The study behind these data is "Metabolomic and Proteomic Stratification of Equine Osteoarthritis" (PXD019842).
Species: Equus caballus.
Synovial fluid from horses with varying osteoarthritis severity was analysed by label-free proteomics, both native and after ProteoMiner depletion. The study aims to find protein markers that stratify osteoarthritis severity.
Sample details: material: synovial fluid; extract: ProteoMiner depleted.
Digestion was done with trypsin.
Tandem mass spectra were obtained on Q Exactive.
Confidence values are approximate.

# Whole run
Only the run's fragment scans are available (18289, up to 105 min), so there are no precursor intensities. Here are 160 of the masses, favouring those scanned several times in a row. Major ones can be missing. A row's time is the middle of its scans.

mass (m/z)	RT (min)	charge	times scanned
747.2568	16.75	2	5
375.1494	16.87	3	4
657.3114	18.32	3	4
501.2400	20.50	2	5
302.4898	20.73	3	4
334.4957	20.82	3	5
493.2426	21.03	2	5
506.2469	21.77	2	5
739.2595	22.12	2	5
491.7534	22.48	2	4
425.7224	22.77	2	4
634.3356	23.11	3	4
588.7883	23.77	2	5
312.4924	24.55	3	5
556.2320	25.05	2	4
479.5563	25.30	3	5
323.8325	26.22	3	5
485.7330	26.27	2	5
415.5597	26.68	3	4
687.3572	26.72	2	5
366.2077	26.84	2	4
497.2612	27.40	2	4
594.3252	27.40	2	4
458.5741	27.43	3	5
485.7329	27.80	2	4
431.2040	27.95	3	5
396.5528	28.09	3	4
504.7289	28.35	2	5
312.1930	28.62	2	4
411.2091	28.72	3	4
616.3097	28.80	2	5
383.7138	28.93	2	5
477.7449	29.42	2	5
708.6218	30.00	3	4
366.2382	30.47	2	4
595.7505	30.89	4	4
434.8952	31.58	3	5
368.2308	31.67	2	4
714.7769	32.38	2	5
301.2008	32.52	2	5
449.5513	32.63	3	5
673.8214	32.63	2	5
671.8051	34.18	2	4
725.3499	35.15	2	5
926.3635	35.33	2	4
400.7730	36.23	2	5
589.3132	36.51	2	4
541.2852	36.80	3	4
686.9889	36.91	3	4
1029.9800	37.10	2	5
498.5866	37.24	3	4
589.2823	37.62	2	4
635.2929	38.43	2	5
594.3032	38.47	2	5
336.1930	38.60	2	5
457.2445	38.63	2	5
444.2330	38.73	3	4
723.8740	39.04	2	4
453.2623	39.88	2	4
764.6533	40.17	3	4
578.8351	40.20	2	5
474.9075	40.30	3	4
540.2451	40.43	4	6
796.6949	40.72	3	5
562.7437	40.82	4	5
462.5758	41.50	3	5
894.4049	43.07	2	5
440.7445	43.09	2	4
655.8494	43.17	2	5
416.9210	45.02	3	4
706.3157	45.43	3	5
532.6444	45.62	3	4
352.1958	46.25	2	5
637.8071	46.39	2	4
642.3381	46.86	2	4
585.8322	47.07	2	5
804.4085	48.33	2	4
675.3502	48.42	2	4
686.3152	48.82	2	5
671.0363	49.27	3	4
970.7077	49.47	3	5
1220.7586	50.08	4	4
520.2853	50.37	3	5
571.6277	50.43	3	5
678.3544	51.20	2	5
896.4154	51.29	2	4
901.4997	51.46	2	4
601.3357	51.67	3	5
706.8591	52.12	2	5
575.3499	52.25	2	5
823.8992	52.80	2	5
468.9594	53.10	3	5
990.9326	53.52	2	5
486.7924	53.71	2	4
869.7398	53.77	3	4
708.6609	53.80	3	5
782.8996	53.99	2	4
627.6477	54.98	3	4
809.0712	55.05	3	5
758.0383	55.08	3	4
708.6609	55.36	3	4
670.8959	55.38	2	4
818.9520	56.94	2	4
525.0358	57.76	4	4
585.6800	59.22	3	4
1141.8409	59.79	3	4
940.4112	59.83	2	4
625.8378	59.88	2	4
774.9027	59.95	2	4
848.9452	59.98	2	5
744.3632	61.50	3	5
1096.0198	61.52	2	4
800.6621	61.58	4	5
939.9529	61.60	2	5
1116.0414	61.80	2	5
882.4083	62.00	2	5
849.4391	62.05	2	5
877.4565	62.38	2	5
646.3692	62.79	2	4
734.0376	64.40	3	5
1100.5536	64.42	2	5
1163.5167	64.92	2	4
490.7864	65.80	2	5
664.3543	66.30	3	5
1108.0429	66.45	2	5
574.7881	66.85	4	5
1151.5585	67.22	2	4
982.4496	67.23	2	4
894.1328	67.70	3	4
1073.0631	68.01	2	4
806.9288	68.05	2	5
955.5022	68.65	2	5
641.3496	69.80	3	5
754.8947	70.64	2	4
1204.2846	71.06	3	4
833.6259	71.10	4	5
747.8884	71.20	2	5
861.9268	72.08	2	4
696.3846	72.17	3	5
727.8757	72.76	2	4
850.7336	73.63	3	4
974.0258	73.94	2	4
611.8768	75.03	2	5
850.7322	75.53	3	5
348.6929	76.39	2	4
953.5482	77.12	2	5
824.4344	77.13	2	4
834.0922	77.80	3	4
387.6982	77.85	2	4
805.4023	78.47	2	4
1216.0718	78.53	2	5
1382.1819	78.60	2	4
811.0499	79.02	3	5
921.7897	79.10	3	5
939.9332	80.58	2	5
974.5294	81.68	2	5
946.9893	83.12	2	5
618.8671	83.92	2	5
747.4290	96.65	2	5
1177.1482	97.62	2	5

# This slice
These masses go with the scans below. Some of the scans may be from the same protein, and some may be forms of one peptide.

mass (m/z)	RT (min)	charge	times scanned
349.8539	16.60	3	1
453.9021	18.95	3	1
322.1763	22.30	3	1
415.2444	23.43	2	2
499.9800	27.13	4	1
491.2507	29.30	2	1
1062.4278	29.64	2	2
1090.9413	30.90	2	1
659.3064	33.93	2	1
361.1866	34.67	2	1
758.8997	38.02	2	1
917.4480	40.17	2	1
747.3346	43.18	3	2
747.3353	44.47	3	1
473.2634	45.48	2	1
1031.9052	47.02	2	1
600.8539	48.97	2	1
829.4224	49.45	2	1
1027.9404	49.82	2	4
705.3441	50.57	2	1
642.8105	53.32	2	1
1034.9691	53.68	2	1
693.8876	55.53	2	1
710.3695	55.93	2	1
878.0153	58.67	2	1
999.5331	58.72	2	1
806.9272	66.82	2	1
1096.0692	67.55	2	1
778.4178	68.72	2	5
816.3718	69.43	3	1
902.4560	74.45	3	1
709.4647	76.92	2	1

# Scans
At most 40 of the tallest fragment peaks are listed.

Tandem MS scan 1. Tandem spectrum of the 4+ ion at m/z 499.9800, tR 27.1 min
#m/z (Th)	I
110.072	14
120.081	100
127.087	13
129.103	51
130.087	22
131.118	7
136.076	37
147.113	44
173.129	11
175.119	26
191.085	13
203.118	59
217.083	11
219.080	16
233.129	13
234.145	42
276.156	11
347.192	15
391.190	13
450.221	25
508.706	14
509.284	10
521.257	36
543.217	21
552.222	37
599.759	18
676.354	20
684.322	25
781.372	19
Leading candidate: M[Oxidation]ATQHRDC[Carbamidomethyl]SLPYASESK
Estimated confidence: firm
Protein: Fibulin-1 (FBLN1, A0A3Q2GXX5)
Assignments: y1-H2O+ (129.103), y1+ (147.113), y2+ (234.145), immonium Y (136.076), b9++ (552.222), y5+ (521.257), y6+ (684.322), y4+ (450.221), y1-NH3+ (130.087), b9-H2O++ (543.217), y7+ (781.372), b10-H2O++ (599.759), b2+ (219.080), immonium H (110.072), b8++ (508.706), a2+ (191.085), y7++ (391.190), int SE (217.083)

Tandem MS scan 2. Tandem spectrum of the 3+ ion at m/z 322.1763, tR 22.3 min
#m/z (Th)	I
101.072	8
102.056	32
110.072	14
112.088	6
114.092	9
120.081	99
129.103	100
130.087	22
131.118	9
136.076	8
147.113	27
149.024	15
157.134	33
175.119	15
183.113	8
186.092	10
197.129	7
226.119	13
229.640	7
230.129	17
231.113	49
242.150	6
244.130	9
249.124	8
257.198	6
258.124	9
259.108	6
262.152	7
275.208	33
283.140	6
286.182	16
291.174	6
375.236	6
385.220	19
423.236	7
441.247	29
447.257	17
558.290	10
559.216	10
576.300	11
Leading candidate: IQFEGDKK
Estimated confidence: firm
Protein: 6-phosphogluconate dehydrogenase, decarboxylating (PGD, A0A9L0TPP8)
Assignments: y1-H2O+ (129.103), immonium F (120.081), y2+ (275.208), immonium E (102.056), y1+ (147.113), y1-NH3+ (130.087), y4+ (447.257), y5+ (576.300), y5-H2O+ (558.290), immonium Q (101.072), y2-H2O+ (257.198), b2+ (242.150)

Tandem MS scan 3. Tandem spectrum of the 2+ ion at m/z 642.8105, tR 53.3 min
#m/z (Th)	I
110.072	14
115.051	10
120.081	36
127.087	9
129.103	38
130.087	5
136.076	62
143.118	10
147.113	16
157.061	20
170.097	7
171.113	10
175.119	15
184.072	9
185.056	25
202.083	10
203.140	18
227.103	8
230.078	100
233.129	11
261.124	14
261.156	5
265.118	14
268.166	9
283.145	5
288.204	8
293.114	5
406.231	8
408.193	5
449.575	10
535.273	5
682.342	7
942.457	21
Leading candidate: no peptide assigned

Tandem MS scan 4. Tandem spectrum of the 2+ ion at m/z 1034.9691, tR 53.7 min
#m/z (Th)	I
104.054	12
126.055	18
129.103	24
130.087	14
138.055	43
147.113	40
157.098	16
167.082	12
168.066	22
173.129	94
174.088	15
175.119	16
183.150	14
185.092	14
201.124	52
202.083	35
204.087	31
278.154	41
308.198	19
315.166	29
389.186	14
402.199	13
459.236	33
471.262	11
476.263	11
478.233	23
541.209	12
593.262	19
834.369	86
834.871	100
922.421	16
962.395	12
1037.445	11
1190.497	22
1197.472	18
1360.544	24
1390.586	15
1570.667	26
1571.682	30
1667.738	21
Leading candidate: SINSPPLYC[Carbamidomethyl]DSEIDAEMK
Estimated confidence: firm
Protein: Vitamin D-binding protein (GC, F6T0P6)
Assignments: y14++ iso1 (834.871), a2+ (173.129), y14++ (834.369), b2+ (201.124), y2+ (278.154), y1+ (147.113), int NS (202.083), y13+ iso1 (1571.682), b3+ (315.166), y13+ (1570.667), y1-H2O+ (129.103), y11+ (1360.544), y4+ (478.233), y14+ (1667.738), int PPL (308.198), y5+ (593.262), y10+ (1197.472), y8+ (922.421), int SP-CO (157.098), int NS-CO (174.088), y3-H2O+ (389.186), int SP (185.092), y1-NH3+ (130.087), b4+ (402.199), int SP-H2O (167.082), immonium M (104.054), int PPLY (471.262), y9+ (1037.445)

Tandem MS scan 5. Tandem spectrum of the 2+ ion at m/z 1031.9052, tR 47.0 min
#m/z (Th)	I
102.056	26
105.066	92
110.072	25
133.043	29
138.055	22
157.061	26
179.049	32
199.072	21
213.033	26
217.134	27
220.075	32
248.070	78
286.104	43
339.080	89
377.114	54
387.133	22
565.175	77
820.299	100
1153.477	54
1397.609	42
Leading candidate: SC[Carbamidomethyl]ESDSPFPVHPGTPEC[Carbamidomethyl]C[Carbamidomethyl]
Estimated confidence: good
Protein: Vitamin D-binding protein (GC, F6T0P6)
Assignments: y7+ (820.299), y2+ (339.080), b2+ (248.070), y4+ (565.175), y10+ (1153.477), b3+ (377.114), y12+ (1397.609), a2+ (220.075), y1+ (179.049), immonium C(cam) (133.043), immonium E (102.056), immonium H (110.072), int PEC[Carbamidomethyl] (387.133)

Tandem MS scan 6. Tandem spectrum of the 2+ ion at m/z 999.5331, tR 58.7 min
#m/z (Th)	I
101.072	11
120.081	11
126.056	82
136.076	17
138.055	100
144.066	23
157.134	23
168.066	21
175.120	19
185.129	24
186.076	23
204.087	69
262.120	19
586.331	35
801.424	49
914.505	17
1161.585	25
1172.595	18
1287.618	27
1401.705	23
Leading candidate: AILTAQLDEELGGTPVQSR
Estimated confidence: good
Protein: Gelsolin (GSN, Q28372)
Assignments: y8+ (801.424), y5+ (586.331), y12+ (1287.618), b2+ (185.129), a2+ (157.134), y1+ (175.120), y11+ (1172.595), y9+ (914.505), immonium Q (101.072)

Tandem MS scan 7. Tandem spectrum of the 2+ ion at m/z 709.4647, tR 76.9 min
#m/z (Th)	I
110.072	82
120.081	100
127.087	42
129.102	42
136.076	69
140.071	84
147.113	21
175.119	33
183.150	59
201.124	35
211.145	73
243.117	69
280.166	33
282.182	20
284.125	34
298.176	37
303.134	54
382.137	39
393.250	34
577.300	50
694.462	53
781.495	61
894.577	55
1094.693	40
Leading candidate: LPLSILSPVPLLR
Estimated confidence: firm
Protein: Heme oxygenase 1 (HMOX1, A0A9L0R3K7)
Assignments: b2+ (211.145), y7+ (781.495), a2+ (183.150), y8+ (894.577), y6+ (694.462), y10+ (1094.693), int PLS (298.176), b4-H2O+ (393.250), int PLS-H2O (280.166), y1+ (175.119)

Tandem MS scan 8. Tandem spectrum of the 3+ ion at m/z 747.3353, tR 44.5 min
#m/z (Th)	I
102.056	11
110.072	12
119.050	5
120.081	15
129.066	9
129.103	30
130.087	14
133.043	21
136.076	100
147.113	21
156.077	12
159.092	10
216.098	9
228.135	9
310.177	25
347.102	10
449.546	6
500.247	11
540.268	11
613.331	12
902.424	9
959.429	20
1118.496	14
Leading candidate: GKGQELC[Carbamidomethyl]ADYSENTFTEYK
Estimated confidence: good
Protein: Vitamin D-binding protein (GC, F6T0P6)
Assignments: immonium Y (136.076), y1-H2O+ (129.103), y2+ (310.177), y1+ (147.113), immonium C(cam) (133.043), b9+ (959.429), immonium F (120.081), y1-NH3+ (130.087), y9+ (1118.496), b6+ (613.331), immonium E (102.056), y4+ (540.268), b5+ (500.247), int C[Carbamidomethyl]AD (347.102), int NT (216.098), y7+ (902.424)

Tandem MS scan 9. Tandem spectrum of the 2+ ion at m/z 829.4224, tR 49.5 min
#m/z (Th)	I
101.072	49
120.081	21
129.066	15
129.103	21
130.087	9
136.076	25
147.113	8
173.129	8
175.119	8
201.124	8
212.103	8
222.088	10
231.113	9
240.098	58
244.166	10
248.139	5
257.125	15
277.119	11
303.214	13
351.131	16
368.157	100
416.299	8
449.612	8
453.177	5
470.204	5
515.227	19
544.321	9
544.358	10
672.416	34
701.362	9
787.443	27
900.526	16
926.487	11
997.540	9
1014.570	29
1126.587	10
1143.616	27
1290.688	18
Leading candidate: [Gln->pyro-Glu]-QQQFENLDQQLRK
Estimated confidence: firm
Protein: Sorting nexin-2 (SNX2, A0A9L0TKA0)
Assignments: b3+ (368.157), b2+ (240.098), immonium Q (101.072), y5+ (672.416), y8+ (1014.570), y9+ (1143.616), y6+ (787.443), immonium F (120.081), y1-H2O+ (129.103), b4+ (515.227), y10+ (1290.688), b3-NH3+ (351.131), y7+ (900.526), int QQ (257.125), y2+ (303.214), int FE (277.119), y9-NH3+ (1126.587), y4+ (544.358), b2-H2O+ (222.088), y8-NH3+ (997.540), y11-NH3++ (701.362), y1-NH3+ (130.087), y1+ (147.113), a2+ (212.103), y3+ (416.299)

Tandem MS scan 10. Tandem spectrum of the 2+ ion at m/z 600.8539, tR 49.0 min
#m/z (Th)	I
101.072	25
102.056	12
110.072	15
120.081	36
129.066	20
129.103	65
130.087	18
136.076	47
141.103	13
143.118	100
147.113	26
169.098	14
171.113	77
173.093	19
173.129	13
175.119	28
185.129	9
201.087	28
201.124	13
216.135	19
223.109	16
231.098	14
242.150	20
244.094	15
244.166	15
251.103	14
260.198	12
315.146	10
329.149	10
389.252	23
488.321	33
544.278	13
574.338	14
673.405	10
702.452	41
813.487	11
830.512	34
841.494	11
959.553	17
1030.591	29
Leading candidate: GIAEQTIVTLR
Estimated confidence: firm
Protein: IQ motif containing GTPase activating protein 2 (IQGAP2, F6V6L8)
Assignments: a2+ (143.118), b2+ (171.113), y6+ (702.452), y7+ (830.512), y4+ (488.321), y9+ (1030.591), int AE (201.087), y1+ (175.119), immonium Q (101.072), y3+ (389.252), b3+ (242.150), int AE-CO (173.093), y8+ (959.553), int VT (201.124), int VT-CO (173.129), immonium E (102.056), y7-NH3+ (813.487), int AEQ (329.149), int IA (185.129)
Looks chimeric with: AGDDPAVWQLK [z=2] - b2+ (129.066), y1+ (147.113), b3+ (244.094), y2+ (260.198), y4+ (574.338), y5+ (673.405), y7+ (841.494)

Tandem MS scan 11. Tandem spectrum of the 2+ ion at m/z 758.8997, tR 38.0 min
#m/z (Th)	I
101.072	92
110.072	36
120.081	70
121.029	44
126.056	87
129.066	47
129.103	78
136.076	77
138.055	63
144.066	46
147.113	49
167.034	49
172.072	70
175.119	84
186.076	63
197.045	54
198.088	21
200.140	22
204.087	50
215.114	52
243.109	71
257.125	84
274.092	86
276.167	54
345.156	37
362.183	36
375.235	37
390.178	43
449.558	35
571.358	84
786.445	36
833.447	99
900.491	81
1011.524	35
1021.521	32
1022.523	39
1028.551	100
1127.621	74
Leading candidate: GGGAFVQNSQPVTVR
Estimated confidence: firm
Protein: Kinesin-like protein (KIF5B, A0A9L0RR41)
Assignments: y9+ (1028.551), immonium Q (101.072), y5+ (571.358), y1+ (175.119), y8+ (900.491), y10+ (1127.621), b4+ (243.109), b3+ (172.072), immonium F (120.081), a4+ (215.114), b5+ (390.178), y3+ (375.235), a5+ (362.183), y7+ (786.445), y9-NH3+ (1011.524)

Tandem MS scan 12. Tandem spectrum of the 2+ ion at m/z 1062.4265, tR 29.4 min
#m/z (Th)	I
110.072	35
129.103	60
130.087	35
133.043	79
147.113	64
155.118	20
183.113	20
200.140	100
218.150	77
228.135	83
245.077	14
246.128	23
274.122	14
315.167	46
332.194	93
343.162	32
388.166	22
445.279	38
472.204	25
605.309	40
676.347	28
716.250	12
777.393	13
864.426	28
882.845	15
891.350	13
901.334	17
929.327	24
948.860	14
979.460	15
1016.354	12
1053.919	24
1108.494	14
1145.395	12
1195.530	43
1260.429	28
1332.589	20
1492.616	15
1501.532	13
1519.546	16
Leading candidate: NLDEC[Carbamidomethyl]C[Carbamidomethyl]HSEDSTAC[Carbamidomethyl]LNAK
Estimated confidence: firm
Protein: Vitamin D-binding protein (GC, F6T0P6)
Assignments: a2+ (200.140), y3+ (332.194), b2+ (228.135), immonium C(cam) (133.043), y2+ (218.150), y1+ (147.113), y1-H2O+ (129.103), a3+ (315.167), y11+ (1195.530), y5+ (605.309), y4+ (445.279), immonium H (110.072), y1-NH3+ (130.087), b3+ (343.162), y8+ (864.426), b10+ (1260.429), y6+ (676.347), b4+ (472.204), b7+ (929.327), prec-NH3++ (1053.919), int C[Carbamidomethyl]L-CO (246.128), int C[Carbamidomethyl]LN (388.166), y12+ (1332.589), a7+ (901.334), b13+ (1519.546), y13+ (1492.616), y15-NH3++ (882.845), y9+ (979.460), y10+ (1108.494), int C[Carbamidomethyl]L (274.122), int DE (245.077), y16++ (948.860), y7+ (777.393), b13-H2O+ (1501.532), y15++ (891.350), b8+ (1016.354), b12-NH3++ (716.250), b9+ (1145.395)

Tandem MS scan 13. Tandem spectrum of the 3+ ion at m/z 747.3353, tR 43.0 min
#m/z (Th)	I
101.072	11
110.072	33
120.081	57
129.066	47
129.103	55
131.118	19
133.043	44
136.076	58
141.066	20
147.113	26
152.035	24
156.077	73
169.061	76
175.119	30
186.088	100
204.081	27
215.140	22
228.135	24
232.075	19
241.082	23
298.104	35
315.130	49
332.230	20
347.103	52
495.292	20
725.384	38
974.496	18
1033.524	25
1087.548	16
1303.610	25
Leading candidate: GQELC[Carbamidomethyl]ADYSENTFTEYK[Carbamidomethyl]K
Estimated confidence: tentative
Protein: Vitamin D-binding protein (GC, F6T0P6), if the peptide is right
Assignments: b2+ (186.088), b2-NH3+ (169.061), immonium Y (136.076), immonium F (120.081), y1-H2O+ (129.103), int C[Carbamidomethyl]AD (347.103), b3+ (315.130), immonium C(cam) (133.043), y5+ (725.384), b3-NH3+ (298.104), int C[Carbamidomethyl]A-CO (204.081), y1+ (147.113), y10+ (1303.610), y3+ (495.292), y2+ (332.230), int C[Carbamidomethyl]A (232.075), y8+ (1087.548), immonium Q (101.072)

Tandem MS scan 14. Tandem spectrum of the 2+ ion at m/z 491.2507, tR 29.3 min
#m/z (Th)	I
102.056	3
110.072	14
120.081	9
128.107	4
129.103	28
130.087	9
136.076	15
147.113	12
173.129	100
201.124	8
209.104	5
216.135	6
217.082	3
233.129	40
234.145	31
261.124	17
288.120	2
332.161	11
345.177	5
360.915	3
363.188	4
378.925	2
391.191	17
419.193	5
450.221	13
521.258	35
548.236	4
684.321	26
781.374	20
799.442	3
Compared with scan 1, the neutral mass is about 1015.40 Da lighter. Shared peaks include that scan's y1+, y2+, y4+, y5+, y6+, y7+ and y7++.
Leading candidate: SLPYASESK
Estimated confidence: firm
Protein: Fibulin-1 (FBLN1, A0A3Q2GXX5)
Assignments: a2+ (173.129), int PY-CO (233.129), y5+ (521.258), y2+ (234.145), y1-H2O+ (129.103), y6+ (684.321), y7+ (781.374), int PY (261.124), y7++ (391.191), immonium Y (136.076), y4+ (450.221), y1+ (147.113), int PYA (332.161), y1-NH3+ (130.087), b2+ (201.124), y2-H2O+ (216.135), int PYAS (419.193), y3-H2O+ (345.177), y3+ (363.188), int PYASE (548.236), int SE (217.082), immonium E (102.056), int ASE (288.120)

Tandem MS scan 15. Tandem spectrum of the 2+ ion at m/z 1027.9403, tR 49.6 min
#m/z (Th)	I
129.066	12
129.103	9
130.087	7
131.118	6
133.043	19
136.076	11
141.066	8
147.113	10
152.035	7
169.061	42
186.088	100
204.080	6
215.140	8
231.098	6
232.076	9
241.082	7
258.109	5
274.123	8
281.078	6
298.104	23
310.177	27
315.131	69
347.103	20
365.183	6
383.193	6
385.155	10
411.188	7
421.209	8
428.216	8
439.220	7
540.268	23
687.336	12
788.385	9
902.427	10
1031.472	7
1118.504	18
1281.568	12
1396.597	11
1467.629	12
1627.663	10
Against scan 8, this peptide measures about 185.12 Da lighter. The peaks in common include that scan's y1+, y2+, y4+, y7+ and y9+. Shifted by that mass: scan 8's b5+ to 315.131 (b3+ here), b6+ to 428.216 (b4+ here).
Leading candidate: GQELC[Carbamidomethyl]ADYSENTFTEYK
Estimated confidence: firm
Protein: Vitamin D-binding protein (GC, F6T0P6)
Assignments: b2+ (186.088), b3+ (315.131), b2-NH3+ (169.061), y2+ (310.177), y4+ (540.268), b3-NH3+ (298.104), int C[Carbamidomethyl]AD (347.103), immonium C(cam) (133.043), y9+ (1118.504), y10+ (1281.568), y5+ (687.336), y12+ (1467.629), immonium Y (136.076), y11+ (1396.597), y7+ (902.427), y13+ (1627.663), y1+ (147.113), y6+ (788.385), y1-H2O+ (129.103), int C[Carbamidomethyl]A (232.076), int LC[Carbamidomethyl] (274.123), b4+ (428.216), y3-H2O+ (421.209), y1-NH3+ (130.087), y8+ (1031.472), b4-NH3+ (411.188), y3+ (439.220), int TE (231.098), int C[Carbamidomethyl]A-CO (204.080), int QE (258.109)

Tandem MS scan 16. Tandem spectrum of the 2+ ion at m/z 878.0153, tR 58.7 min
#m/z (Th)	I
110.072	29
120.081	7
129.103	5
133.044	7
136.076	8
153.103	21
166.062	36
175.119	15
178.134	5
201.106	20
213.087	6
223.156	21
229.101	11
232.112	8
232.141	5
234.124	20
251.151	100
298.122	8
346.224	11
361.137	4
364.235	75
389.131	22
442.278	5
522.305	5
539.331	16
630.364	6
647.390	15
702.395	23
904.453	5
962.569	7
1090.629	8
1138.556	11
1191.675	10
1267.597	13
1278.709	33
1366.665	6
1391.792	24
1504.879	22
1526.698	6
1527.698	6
Leading candidate: IHLISTQTTIPYVLR
Estimated confidence: firm
Protein: Fibrinogen gamma chain (FGG, F6W2Y1)
Assignments: b2+ (251.151), b3+ (364.235), y11+ (1278.709), immonium H (110.072), y12+ (1391.792), y13+ (1504.879), a2+ (223.156), y5+ (647.390), y1+ (175.119), b3-H2O+ (346.224), y10+ (1191.675), immonium Y (136.076), y9+ (1090.629), y8+ (962.569), y5-NH3+ (630.364)

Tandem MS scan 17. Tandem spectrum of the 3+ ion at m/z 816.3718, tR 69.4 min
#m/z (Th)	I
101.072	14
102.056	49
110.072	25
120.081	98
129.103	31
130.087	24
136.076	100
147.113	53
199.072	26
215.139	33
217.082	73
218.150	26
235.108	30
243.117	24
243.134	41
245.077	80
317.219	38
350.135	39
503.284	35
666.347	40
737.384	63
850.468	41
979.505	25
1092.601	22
Leading candidate: DEFTNTC[Carbamidomethyl]AADTEIELAYADVAK
Estimated confidence: good
Protein: Chloride intracellular channel protein (CLIC5, A0A3Q2I8W6)
Assignments: immonium Y (136.076), immonium F (120.081), b2+ (245.077), a2+ (217.082), y7+ (737.384), y1+ (147.113), immonium E (102.056), int EI (243.134), y8+ (850.468), y6+ (666.347), int YAD (350.135), y3+ (317.219), y5+ (503.284), int EI-CO (215.139), y1-H2O+ (129.103), int AY (235.108), y2+ (218.150), y9+ (979.505), y1-NH3+ (130.087), y10+ (1092.601)

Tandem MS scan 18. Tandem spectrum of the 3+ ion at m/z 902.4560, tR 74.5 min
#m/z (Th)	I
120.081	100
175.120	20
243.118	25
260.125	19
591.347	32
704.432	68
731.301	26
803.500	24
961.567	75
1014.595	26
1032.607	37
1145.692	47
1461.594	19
Leading candidate: TGTLESNYC[Carbamidomethyl]SSNFVLAGTVITTITR
Estimated confidence: good
Protein: Procollagen C-endopeptidase enhancer 2 (PCOLCE2, A0A9L0S491)
Assignments: immonium F (120.081), y9+ (961.567), y6+ (704.432), y11+ (1145.692), y10+ (1032.607), y5+ (591.347), y10-H2O+ (1014.595), y7+ (803.500), y1+ (175.120), b3+ (260.125), b13+ (1461.594)

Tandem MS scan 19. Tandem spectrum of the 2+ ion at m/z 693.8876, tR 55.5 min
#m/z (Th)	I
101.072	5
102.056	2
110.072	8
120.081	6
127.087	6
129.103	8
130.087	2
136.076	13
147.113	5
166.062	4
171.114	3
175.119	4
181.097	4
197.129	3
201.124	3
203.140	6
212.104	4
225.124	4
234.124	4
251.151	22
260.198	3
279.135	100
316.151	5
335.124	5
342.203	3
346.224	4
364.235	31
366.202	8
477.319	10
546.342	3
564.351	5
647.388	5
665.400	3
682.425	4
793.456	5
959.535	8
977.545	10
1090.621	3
Relative to scan 16, this peptide measures about 368.26 Da lighter. Recurring here: that scan's b2+ and b3+. Shifted by that mass: scan 16's y5+ to 279.135 (y2+ here).
Leading candidate: IHLISTQTTIPY
Estimated confidence: firm
Protein: Fibrinogen gamma chain (FGG, F6W2Y1)
Assignments: y2+ (279.135), b3+ (364.235), b2+ (251.151), immonium Y (136.076), b9-H2O+ (977.545), b4+ (477.319), immonium H (110.072), b5+ (564.351), b6-H2O+ (647.388), b7+ (793.456), immonium Q (101.072), b3-H2O+ (346.224), b5-H2O+ (546.342), b10-H2O+ (1090.621), b6+ (665.400), int IS (201.124)

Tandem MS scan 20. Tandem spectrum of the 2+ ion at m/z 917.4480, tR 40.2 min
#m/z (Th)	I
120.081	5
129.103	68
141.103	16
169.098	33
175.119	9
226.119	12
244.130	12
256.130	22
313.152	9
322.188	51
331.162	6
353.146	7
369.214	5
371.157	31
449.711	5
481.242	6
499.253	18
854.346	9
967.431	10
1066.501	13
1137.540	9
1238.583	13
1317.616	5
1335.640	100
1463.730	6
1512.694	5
Leading candidate: PASDKPTAVIC[Carbamidomethyl]QEDFR
Estimated confidence: firm
Protein: Complement component 4 binding protein alpha (C4BPA, A0A3Q2HVB6)
Assignments: y11+ (1335.640), y2+ (322.188), b2+ (169.098), b4+ (371.157), b3+ (256.130), b5+ (499.253), a2+ (141.103), y10+ (1238.583), y8+ (1066.501), int DK (244.130), y7+ (967.431), y9+ (1137.540), y1+ (175.119), int SDK-H2O (313.152), y6+ (854.346), b4-H2O+ (353.146), int SDK (331.162), y12+ (1463.730), b5-H2O+ (481.242), int PTAV (369.214), b14+ (1512.694), immonium F (120.081)

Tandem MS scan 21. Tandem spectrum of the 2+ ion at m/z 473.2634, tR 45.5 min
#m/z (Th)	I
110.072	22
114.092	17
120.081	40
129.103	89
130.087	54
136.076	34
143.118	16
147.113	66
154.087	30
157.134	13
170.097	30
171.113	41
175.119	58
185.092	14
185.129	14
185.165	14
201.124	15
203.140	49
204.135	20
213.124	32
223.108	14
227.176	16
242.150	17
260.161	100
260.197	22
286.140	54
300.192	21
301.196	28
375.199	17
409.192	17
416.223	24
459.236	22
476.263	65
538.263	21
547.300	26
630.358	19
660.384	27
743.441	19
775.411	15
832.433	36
Leading candidate: LGDLAPGFR
Estimated confidence: firm
Protein: Perilipin-4 (PLIN4, A0A3Q2LFC7)
Assignments: y4+ (476.263), y1+ (175.119), b3+ (286.140), b2+ (171.113), immonium F (120.081), y8+ (832.433), y6+ (660.384), y5+ (547.300), y4-NH3+ (459.236), a2+ (143.118), y7+ (775.411)

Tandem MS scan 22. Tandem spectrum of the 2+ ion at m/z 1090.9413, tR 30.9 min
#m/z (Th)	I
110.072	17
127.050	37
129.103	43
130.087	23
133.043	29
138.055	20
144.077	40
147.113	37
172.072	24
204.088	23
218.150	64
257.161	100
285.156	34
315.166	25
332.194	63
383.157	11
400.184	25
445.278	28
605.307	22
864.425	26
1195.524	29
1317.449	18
Against scan 12, this peptide measures about 57.03 Da heavier. The peaks in common include that scan's y1+, y2+, y3+, y4+, y5+, y8+ and y11+. Shifted by that mass: scan 12's b2+ to 285.156, b3+ to 400.184, b10+ to 1317.449.
Leading candidate: [Carbamidomethyl]-NLDEC[Carbamidomethyl]C[Carbamidomethyl]HSEDSTAC[Carbamidomethyl]LNAK
Estimated confidence: good
Protein: Vitamin D-binding protein (GC, F6T0P6)
Assignments: a2+ (257.161), y2+ (218.150), y3+ (332.194), y1-H2O+ (129.103), a1+ (144.077), y1+ (147.113), b2+ (285.156), y11+ (1195.524), immonium C(cam) (133.043), y4+ (445.278), y8+ (864.425), b3+ (400.184), y3-NH3+ (315.166), b1+ (172.072), y1-NH3+ (130.087), y5+ (605.307), b10+ (1317.449), immonium H (110.072), b3-NH3+ (383.157)

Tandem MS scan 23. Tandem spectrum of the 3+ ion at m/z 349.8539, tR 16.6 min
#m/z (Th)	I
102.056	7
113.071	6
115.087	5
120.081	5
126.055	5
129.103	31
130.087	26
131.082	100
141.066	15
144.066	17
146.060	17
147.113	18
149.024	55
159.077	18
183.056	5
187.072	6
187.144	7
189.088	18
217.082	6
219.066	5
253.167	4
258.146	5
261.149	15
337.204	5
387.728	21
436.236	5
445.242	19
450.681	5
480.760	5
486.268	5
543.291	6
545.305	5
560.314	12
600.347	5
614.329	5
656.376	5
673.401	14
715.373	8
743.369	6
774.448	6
Leading candidate: SADTLRQEK
Estimated confidence: firm
Protein: Fibulin-1 (FBLN1, A0A3Q2GXX5)
Assignments: a2+ (131.082), y1-H2O+ (129.103), y1-NH3+ (130.087), y6++ (387.728), y7++ (445.242), y1+ (147.113), b2+ (159.077), int DT-CO (189.088), b2-H2O+ (141.066), y5+ (673.401), y4+ (560.314), immonium E (102.056), int DT (217.082), y6+ (774.448), int AD (187.072), y4-NH3+ (543.291), y7-H2O++ (436.236), y8++ (480.760), y2-H2O+ (258.146), y5-NH3+ (656.376), y5++ (337.204), int DTLR (486.268)

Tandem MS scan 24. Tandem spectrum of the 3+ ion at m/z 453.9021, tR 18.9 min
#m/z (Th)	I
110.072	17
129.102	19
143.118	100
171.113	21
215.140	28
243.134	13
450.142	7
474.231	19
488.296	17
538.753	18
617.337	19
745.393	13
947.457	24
Leading candidate: AVIESDQEQGRK
Estimated confidence: firm
Protein: Secernin 1 (SCRN1, A0A9L0TL03)
Assignments: a2+ (143.118), int IE-CO (215.140), y8+ (947.457), b2+ (171.113), y1-H2O+ (129.102), y8++ (474.231), y5+ (617.337), y9++ (538.753), y4+ (488.296), y6+ (745.393), int IE (243.134)

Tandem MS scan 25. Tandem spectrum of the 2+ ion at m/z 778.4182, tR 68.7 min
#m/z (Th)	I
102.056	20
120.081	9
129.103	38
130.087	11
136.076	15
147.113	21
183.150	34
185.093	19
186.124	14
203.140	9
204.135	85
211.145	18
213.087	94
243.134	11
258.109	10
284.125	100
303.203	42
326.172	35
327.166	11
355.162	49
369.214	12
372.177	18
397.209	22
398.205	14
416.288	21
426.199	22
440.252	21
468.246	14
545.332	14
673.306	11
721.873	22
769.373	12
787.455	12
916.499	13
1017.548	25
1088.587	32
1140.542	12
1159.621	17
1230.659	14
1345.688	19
Leading candidate: LPDAAATELEELVGK
Estimated confidence: firm
Protein: Vitamin D-binding protein (GC, F6T0P6)
Assignments: int PDA (284.125), int PD (213.087), y2+ (204.135), int PDAA (355.162), y3+ (303.203), y1-H2O+ (129.103), b3+ (326.172), a2+ (183.150), y10+ (1088.587), y9+ (1017.548), y14++ (721.873), int PDAAA (426.199), b4+ (397.209), y4+ (416.288), a5+ (440.252), y1+ (147.113), immonium E (102.056), y13+ (1345.688), int PD-CO (185.093), b2+ (211.145), int ELE (372.177), y11+ (1159.621), b5+ (468.246), y12+ (1230.659), y5+ (545.332), y2-H2O+ (186.124), y8+ (916.499), b8+ (769.373), a4+ (369.214), b11+ (1140.542), y7+ (787.455), y1-NH3+ (130.087), int EL (243.134), int DAA (258.109)

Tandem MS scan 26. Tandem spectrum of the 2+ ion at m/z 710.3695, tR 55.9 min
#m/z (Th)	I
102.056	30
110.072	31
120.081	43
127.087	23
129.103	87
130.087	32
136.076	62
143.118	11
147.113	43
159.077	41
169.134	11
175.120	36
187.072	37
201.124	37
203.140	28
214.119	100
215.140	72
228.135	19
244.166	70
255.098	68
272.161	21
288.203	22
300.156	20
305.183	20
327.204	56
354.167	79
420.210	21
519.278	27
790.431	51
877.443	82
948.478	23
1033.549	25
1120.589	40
Leading candidate: DAISSGVATVVDSAK
Estimated confidence: good
Protein: Perilipin-4 (PLIN4, A0A3Q2LFC7)
Assignments: y1-H2O+ (129.103), y8+ (790.431), y1+ (147.113), a2+ (159.077), y12+ (1120.589), y2-NH3+ (201.124), b2+ (187.072), y1-NH3+ (130.087), y5+ (519.278), y11+ (1033.549), y4+ (420.210), a3+ (272.161), b3+ (300.156), y3+ (305.183), int GVA (228.135)

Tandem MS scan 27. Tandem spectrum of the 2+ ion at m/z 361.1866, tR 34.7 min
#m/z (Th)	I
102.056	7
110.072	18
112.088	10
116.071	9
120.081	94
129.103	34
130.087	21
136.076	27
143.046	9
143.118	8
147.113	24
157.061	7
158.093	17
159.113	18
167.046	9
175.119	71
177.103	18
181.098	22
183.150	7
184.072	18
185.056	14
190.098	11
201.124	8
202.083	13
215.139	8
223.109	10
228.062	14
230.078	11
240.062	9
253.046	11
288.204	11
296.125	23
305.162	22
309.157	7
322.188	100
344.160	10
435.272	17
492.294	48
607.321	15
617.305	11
Leading candidate: GGDGLFR
Estimated confidence: firm
Protein: Probable serine carboxypeptidase CPVL (CPVL, F6R5V4)
Assignments: y2+ (322.188), immonium F (120.081), y1+ (175.119), y4+ (492.294), y2-NH3+ (305.162), y3+ (435.272), y1-NH3+ (158.093), y5+ (607.321), a3+ (202.083), b3+ (230.078), immonium R-NH3 (112.088)

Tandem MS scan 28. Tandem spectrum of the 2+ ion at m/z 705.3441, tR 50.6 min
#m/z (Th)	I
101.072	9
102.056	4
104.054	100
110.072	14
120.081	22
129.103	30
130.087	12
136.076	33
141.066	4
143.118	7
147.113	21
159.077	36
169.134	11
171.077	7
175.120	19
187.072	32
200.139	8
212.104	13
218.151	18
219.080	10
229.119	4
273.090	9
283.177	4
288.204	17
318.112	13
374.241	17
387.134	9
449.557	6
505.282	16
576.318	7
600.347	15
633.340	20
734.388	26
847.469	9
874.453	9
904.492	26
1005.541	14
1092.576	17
Leading candidate: DAMSTGLTGAMGVAK
Estimated confidence: firm
Protein: Perilipin-4 (PLIN4, A0A3Q2LFC7)
Assignments: immonium M (104.054), a2+ (159.077), b2+ (187.072), y1-H2O+ (129.103), y8+ (734.388), y10+ (904.492), y1+ (147.113), y7+ (633.340), y2+ (218.151), y12+ (1092.576), y4+ (374.241), y5+ (505.282), y11+ (1005.541), b3+ (318.112), y1-NH3+ (130.087), int MS (219.080), b4-H2O+ (387.134), y9+ (847.469), y2-H2O+ (200.139), y6+ (576.318)

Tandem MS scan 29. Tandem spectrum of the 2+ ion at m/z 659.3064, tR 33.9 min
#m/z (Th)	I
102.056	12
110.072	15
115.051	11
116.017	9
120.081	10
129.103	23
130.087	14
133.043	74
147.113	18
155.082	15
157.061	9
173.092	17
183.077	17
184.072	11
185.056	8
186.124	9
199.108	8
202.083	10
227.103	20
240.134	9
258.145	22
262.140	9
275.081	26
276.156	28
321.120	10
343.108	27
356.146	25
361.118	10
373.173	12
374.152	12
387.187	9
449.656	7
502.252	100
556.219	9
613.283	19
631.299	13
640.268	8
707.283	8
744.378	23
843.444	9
Leading candidate: EAC[Carbamidomethyl]NVLEPEEK
Estimated confidence: firm
Protein: IQ motif containing GTPase activating protein 2 (IQGAP2, F6V6L8)
Assignments: y4+ (502.252), immonium C(cam) (133.043), y2+ (276.156), b3-H2O+ (343.108), int C[Carbamidomethyl]N (275.081), int EPE (356.146), y1-H2O+ (129.103), y6+ (744.378), y2-H2O+ (258.145), int EP (227.103), y5-H2O+ (613.283), y1+ (147.113), a2+ (173.092), b2-H2O+ (183.077), y1-NH3+ (130.087), y5+ (631.299), a1+ (102.056), int C[Carbamidomethyl]NV (374.152), b3+ (361.118), y7+ (843.444), b5-H2O+ (556.219), y3-H2O+ (387.187), int EP-CO (199.108)

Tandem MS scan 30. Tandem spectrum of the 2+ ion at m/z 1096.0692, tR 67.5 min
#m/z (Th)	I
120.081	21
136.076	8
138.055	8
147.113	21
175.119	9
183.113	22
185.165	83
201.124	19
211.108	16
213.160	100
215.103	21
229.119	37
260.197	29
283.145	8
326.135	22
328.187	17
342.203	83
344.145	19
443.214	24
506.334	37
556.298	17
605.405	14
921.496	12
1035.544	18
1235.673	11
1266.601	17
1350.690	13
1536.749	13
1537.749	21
Leading candidate: IVEVDVDADSLNSNDVFVLK
Estimated confidence: firm
Protein: Scinderin (SCIN, A0A3Q2KS36)
Assignments: b2+ (213.160), a2+ (185.165), b3+ (342.203), y4+ (506.334), int VE (229.119), y2+ (260.197), int VEVD (443.214), int EVD-H2O (326.135), int SL-H2O (183.113), y14+ iso1 (1537.749), y1+ (147.113), immonium F (120.081), int VD (215.103), int EVD (344.145), int SL (201.124), y9+ (1035.544), int VEV (328.187), b5+ (556.298), int VE-H2O (211.108), y5+ (605.405), y12+ (1350.690), y14+ (1536.749), y8+ (921.496), y11+ (1235.673)

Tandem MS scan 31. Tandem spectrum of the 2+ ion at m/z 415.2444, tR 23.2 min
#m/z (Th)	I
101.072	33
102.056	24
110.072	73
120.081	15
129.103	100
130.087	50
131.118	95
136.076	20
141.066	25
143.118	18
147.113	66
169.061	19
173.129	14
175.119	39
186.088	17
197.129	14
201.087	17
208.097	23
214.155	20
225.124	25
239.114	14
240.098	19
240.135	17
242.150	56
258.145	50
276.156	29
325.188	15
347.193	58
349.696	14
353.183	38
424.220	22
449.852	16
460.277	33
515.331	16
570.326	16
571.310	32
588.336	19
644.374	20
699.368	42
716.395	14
Leading candidate: LQQLAEK
Estimated confidence: firm
Protein: UDP-N-acetylglucosamine pyrophosphorylase 1 (UHMK1, A0A5F5PQT5)
Assignments: y1-H2O+ (129.103), y1+ (147.113), y3+ (347.193), b2+ (242.150), y2-H2O+ (258.145), y1-NH3+ (130.087), y6-NH3+ (699.368), b3-NH3+ (353.183), y4+ (460.277), immonium Q (101.072), y5-NH3+ (571.310), y2+ (276.156), b2-NH3+ (225.124), immonium E (102.056), a2+ (214.155), y5+ (588.336), int AE (201.087), y5-H2O+ (570.326), y6+ (716.395), y6-H2O++ (349.696)

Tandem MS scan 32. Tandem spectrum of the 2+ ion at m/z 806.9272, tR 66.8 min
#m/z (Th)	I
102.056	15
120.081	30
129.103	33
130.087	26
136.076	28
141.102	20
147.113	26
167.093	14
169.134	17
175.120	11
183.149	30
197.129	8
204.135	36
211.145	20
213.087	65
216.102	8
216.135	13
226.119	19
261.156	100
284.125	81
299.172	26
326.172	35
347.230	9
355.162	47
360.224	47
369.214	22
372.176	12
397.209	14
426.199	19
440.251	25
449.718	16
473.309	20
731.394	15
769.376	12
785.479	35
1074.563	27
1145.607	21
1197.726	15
Leading candidate: unassigned

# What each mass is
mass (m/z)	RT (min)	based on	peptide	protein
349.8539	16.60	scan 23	SADTLRQEK	FBLN1
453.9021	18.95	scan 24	AVIESDQEQGRK	SCRN1
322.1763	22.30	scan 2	IQFEGDKK	PGD
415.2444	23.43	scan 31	LQQLAEK	UHMK1
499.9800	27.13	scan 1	M[Oxidation]ATQHRDC[Carbamidomethyl]SLPYASESK	FBLN1
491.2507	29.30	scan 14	SLPYASESK	FBLN1
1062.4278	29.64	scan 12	NLDEC[Carbamidomethyl]C[Carbamidomethyl]HSEDSTAC[Carbamidomethyl]LNAK	Vitamin D-binding protein (F6T0P6)
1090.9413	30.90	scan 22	[Carbamidomethyl]-NLDEC[Carbamidomethyl]C[Carbamidomethyl]HSEDSTAC[Carbamidomethyl]LNAK	Vitamin D-binding protein (F6T0P6)
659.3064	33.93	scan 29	EAC[Carbamidomethyl]NVLEPEEK	IQGAP2
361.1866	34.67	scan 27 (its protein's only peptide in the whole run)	GGDGLFR	CPVL (rests on one peptide)
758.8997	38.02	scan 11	GGGAFVQNSQPVTVR	KIF5B
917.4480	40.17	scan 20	PASDKPTAVIC[Carbamidomethyl]QEDFR	C4BPA
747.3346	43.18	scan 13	GQELC[Carbamidomethyl]ADYSENTFTEYK[Carbamidomethyl]K (only a guess)	Vitamin D-binding protein (F6T0P6), if the peptide is right
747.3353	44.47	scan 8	GKGQELC[Carbamidomethyl]ADYSENTFTEYK	Vitamin D-binding protein (F6T0P6)
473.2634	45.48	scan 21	LGDLAPGFR	PLIN4
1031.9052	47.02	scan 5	SC[Carbamidomethyl]ESDSPFPVHPGTPEC[Carbamidomethyl]C[Carbamidomethyl]	Vitamin D-binding protein (F6T0P6)
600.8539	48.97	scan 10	GIAEQTIVTLR	IQGAP2
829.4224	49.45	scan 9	[Gln->pyro-Glu]-QQQFENLDQQLRK	SNX2
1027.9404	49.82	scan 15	GQELC[Carbamidomethyl]ADYSENTFTEYK	Vitamin D-binding protein (F6T0P6)
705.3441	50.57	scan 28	DAMSTGLTGAMGVAK	PLIN4
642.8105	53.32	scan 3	no label	-
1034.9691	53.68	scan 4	SINSPPLYC[Carbamidomethyl]DSEIDAEMK	Vitamin D-binding protein (F6T0P6)
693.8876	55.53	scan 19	IHLISTQTTIPY	FGG
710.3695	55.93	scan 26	DAISSGVATVVDSAK	PLIN4
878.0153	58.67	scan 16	IHLISTQTTIPYVLR	FGG
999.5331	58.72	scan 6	AILTAQLDEELGGTPVQSR	GSN
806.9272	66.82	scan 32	no label	-
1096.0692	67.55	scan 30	IVEVDVDADSLNSNDVFVLK	SCIN
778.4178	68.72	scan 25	LPDAAATELEELVGK	Vitamin D-binding protein (F6T0P6)
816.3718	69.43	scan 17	DEFTNTC[Carbamidomethyl]AADTEIELAYADVAK	CLIC5
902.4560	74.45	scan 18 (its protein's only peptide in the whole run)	TGTLESNYC[Carbamidomethyl]SSNFVLAGTVITTITR	PCOLCE2 (rests on one peptide)
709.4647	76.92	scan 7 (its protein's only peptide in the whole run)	LPLSILSPVPLLR	HMOX1 (rests on one peptide)

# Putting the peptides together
- Scans 1, 14 and 23: 3 peptides of Fibulin-1 (FBLN1, A0A3Q2GXX5). These scans cover residues 42-58 and 565-573 of its 705 residues.
- Scans 4, 5, 8, 12, 15, 22 and 25: 6 peptides of Vitamin D-binding protein (GC, F6T0P6). These scans cover residues 109-126, 385-402, 415-433, 444-458 and 468-485 of its 488 residues. Scan 13 may belong here too.
- Scans 10 and 29: 2 peptides of IQ motif containing GTPase activating protein 2 (IQGAP2, F6V6L8). These scans cover residues 226-236 and 1180-1190 of its 1574 residues.
- Scans 16 and 19: 2 peptides of Fibrinogen gamma chain (FGG, F6W2Y1). These scans cover residues 266-280 of its 444 residues.
- Scans 21, 26 and 28: 3 peptides of Perilipin-4 (PLIN4, A0A3Q2LFC7). These scans cover residues 103-117, 400-414 and 1227-1235 of its 1405 residues.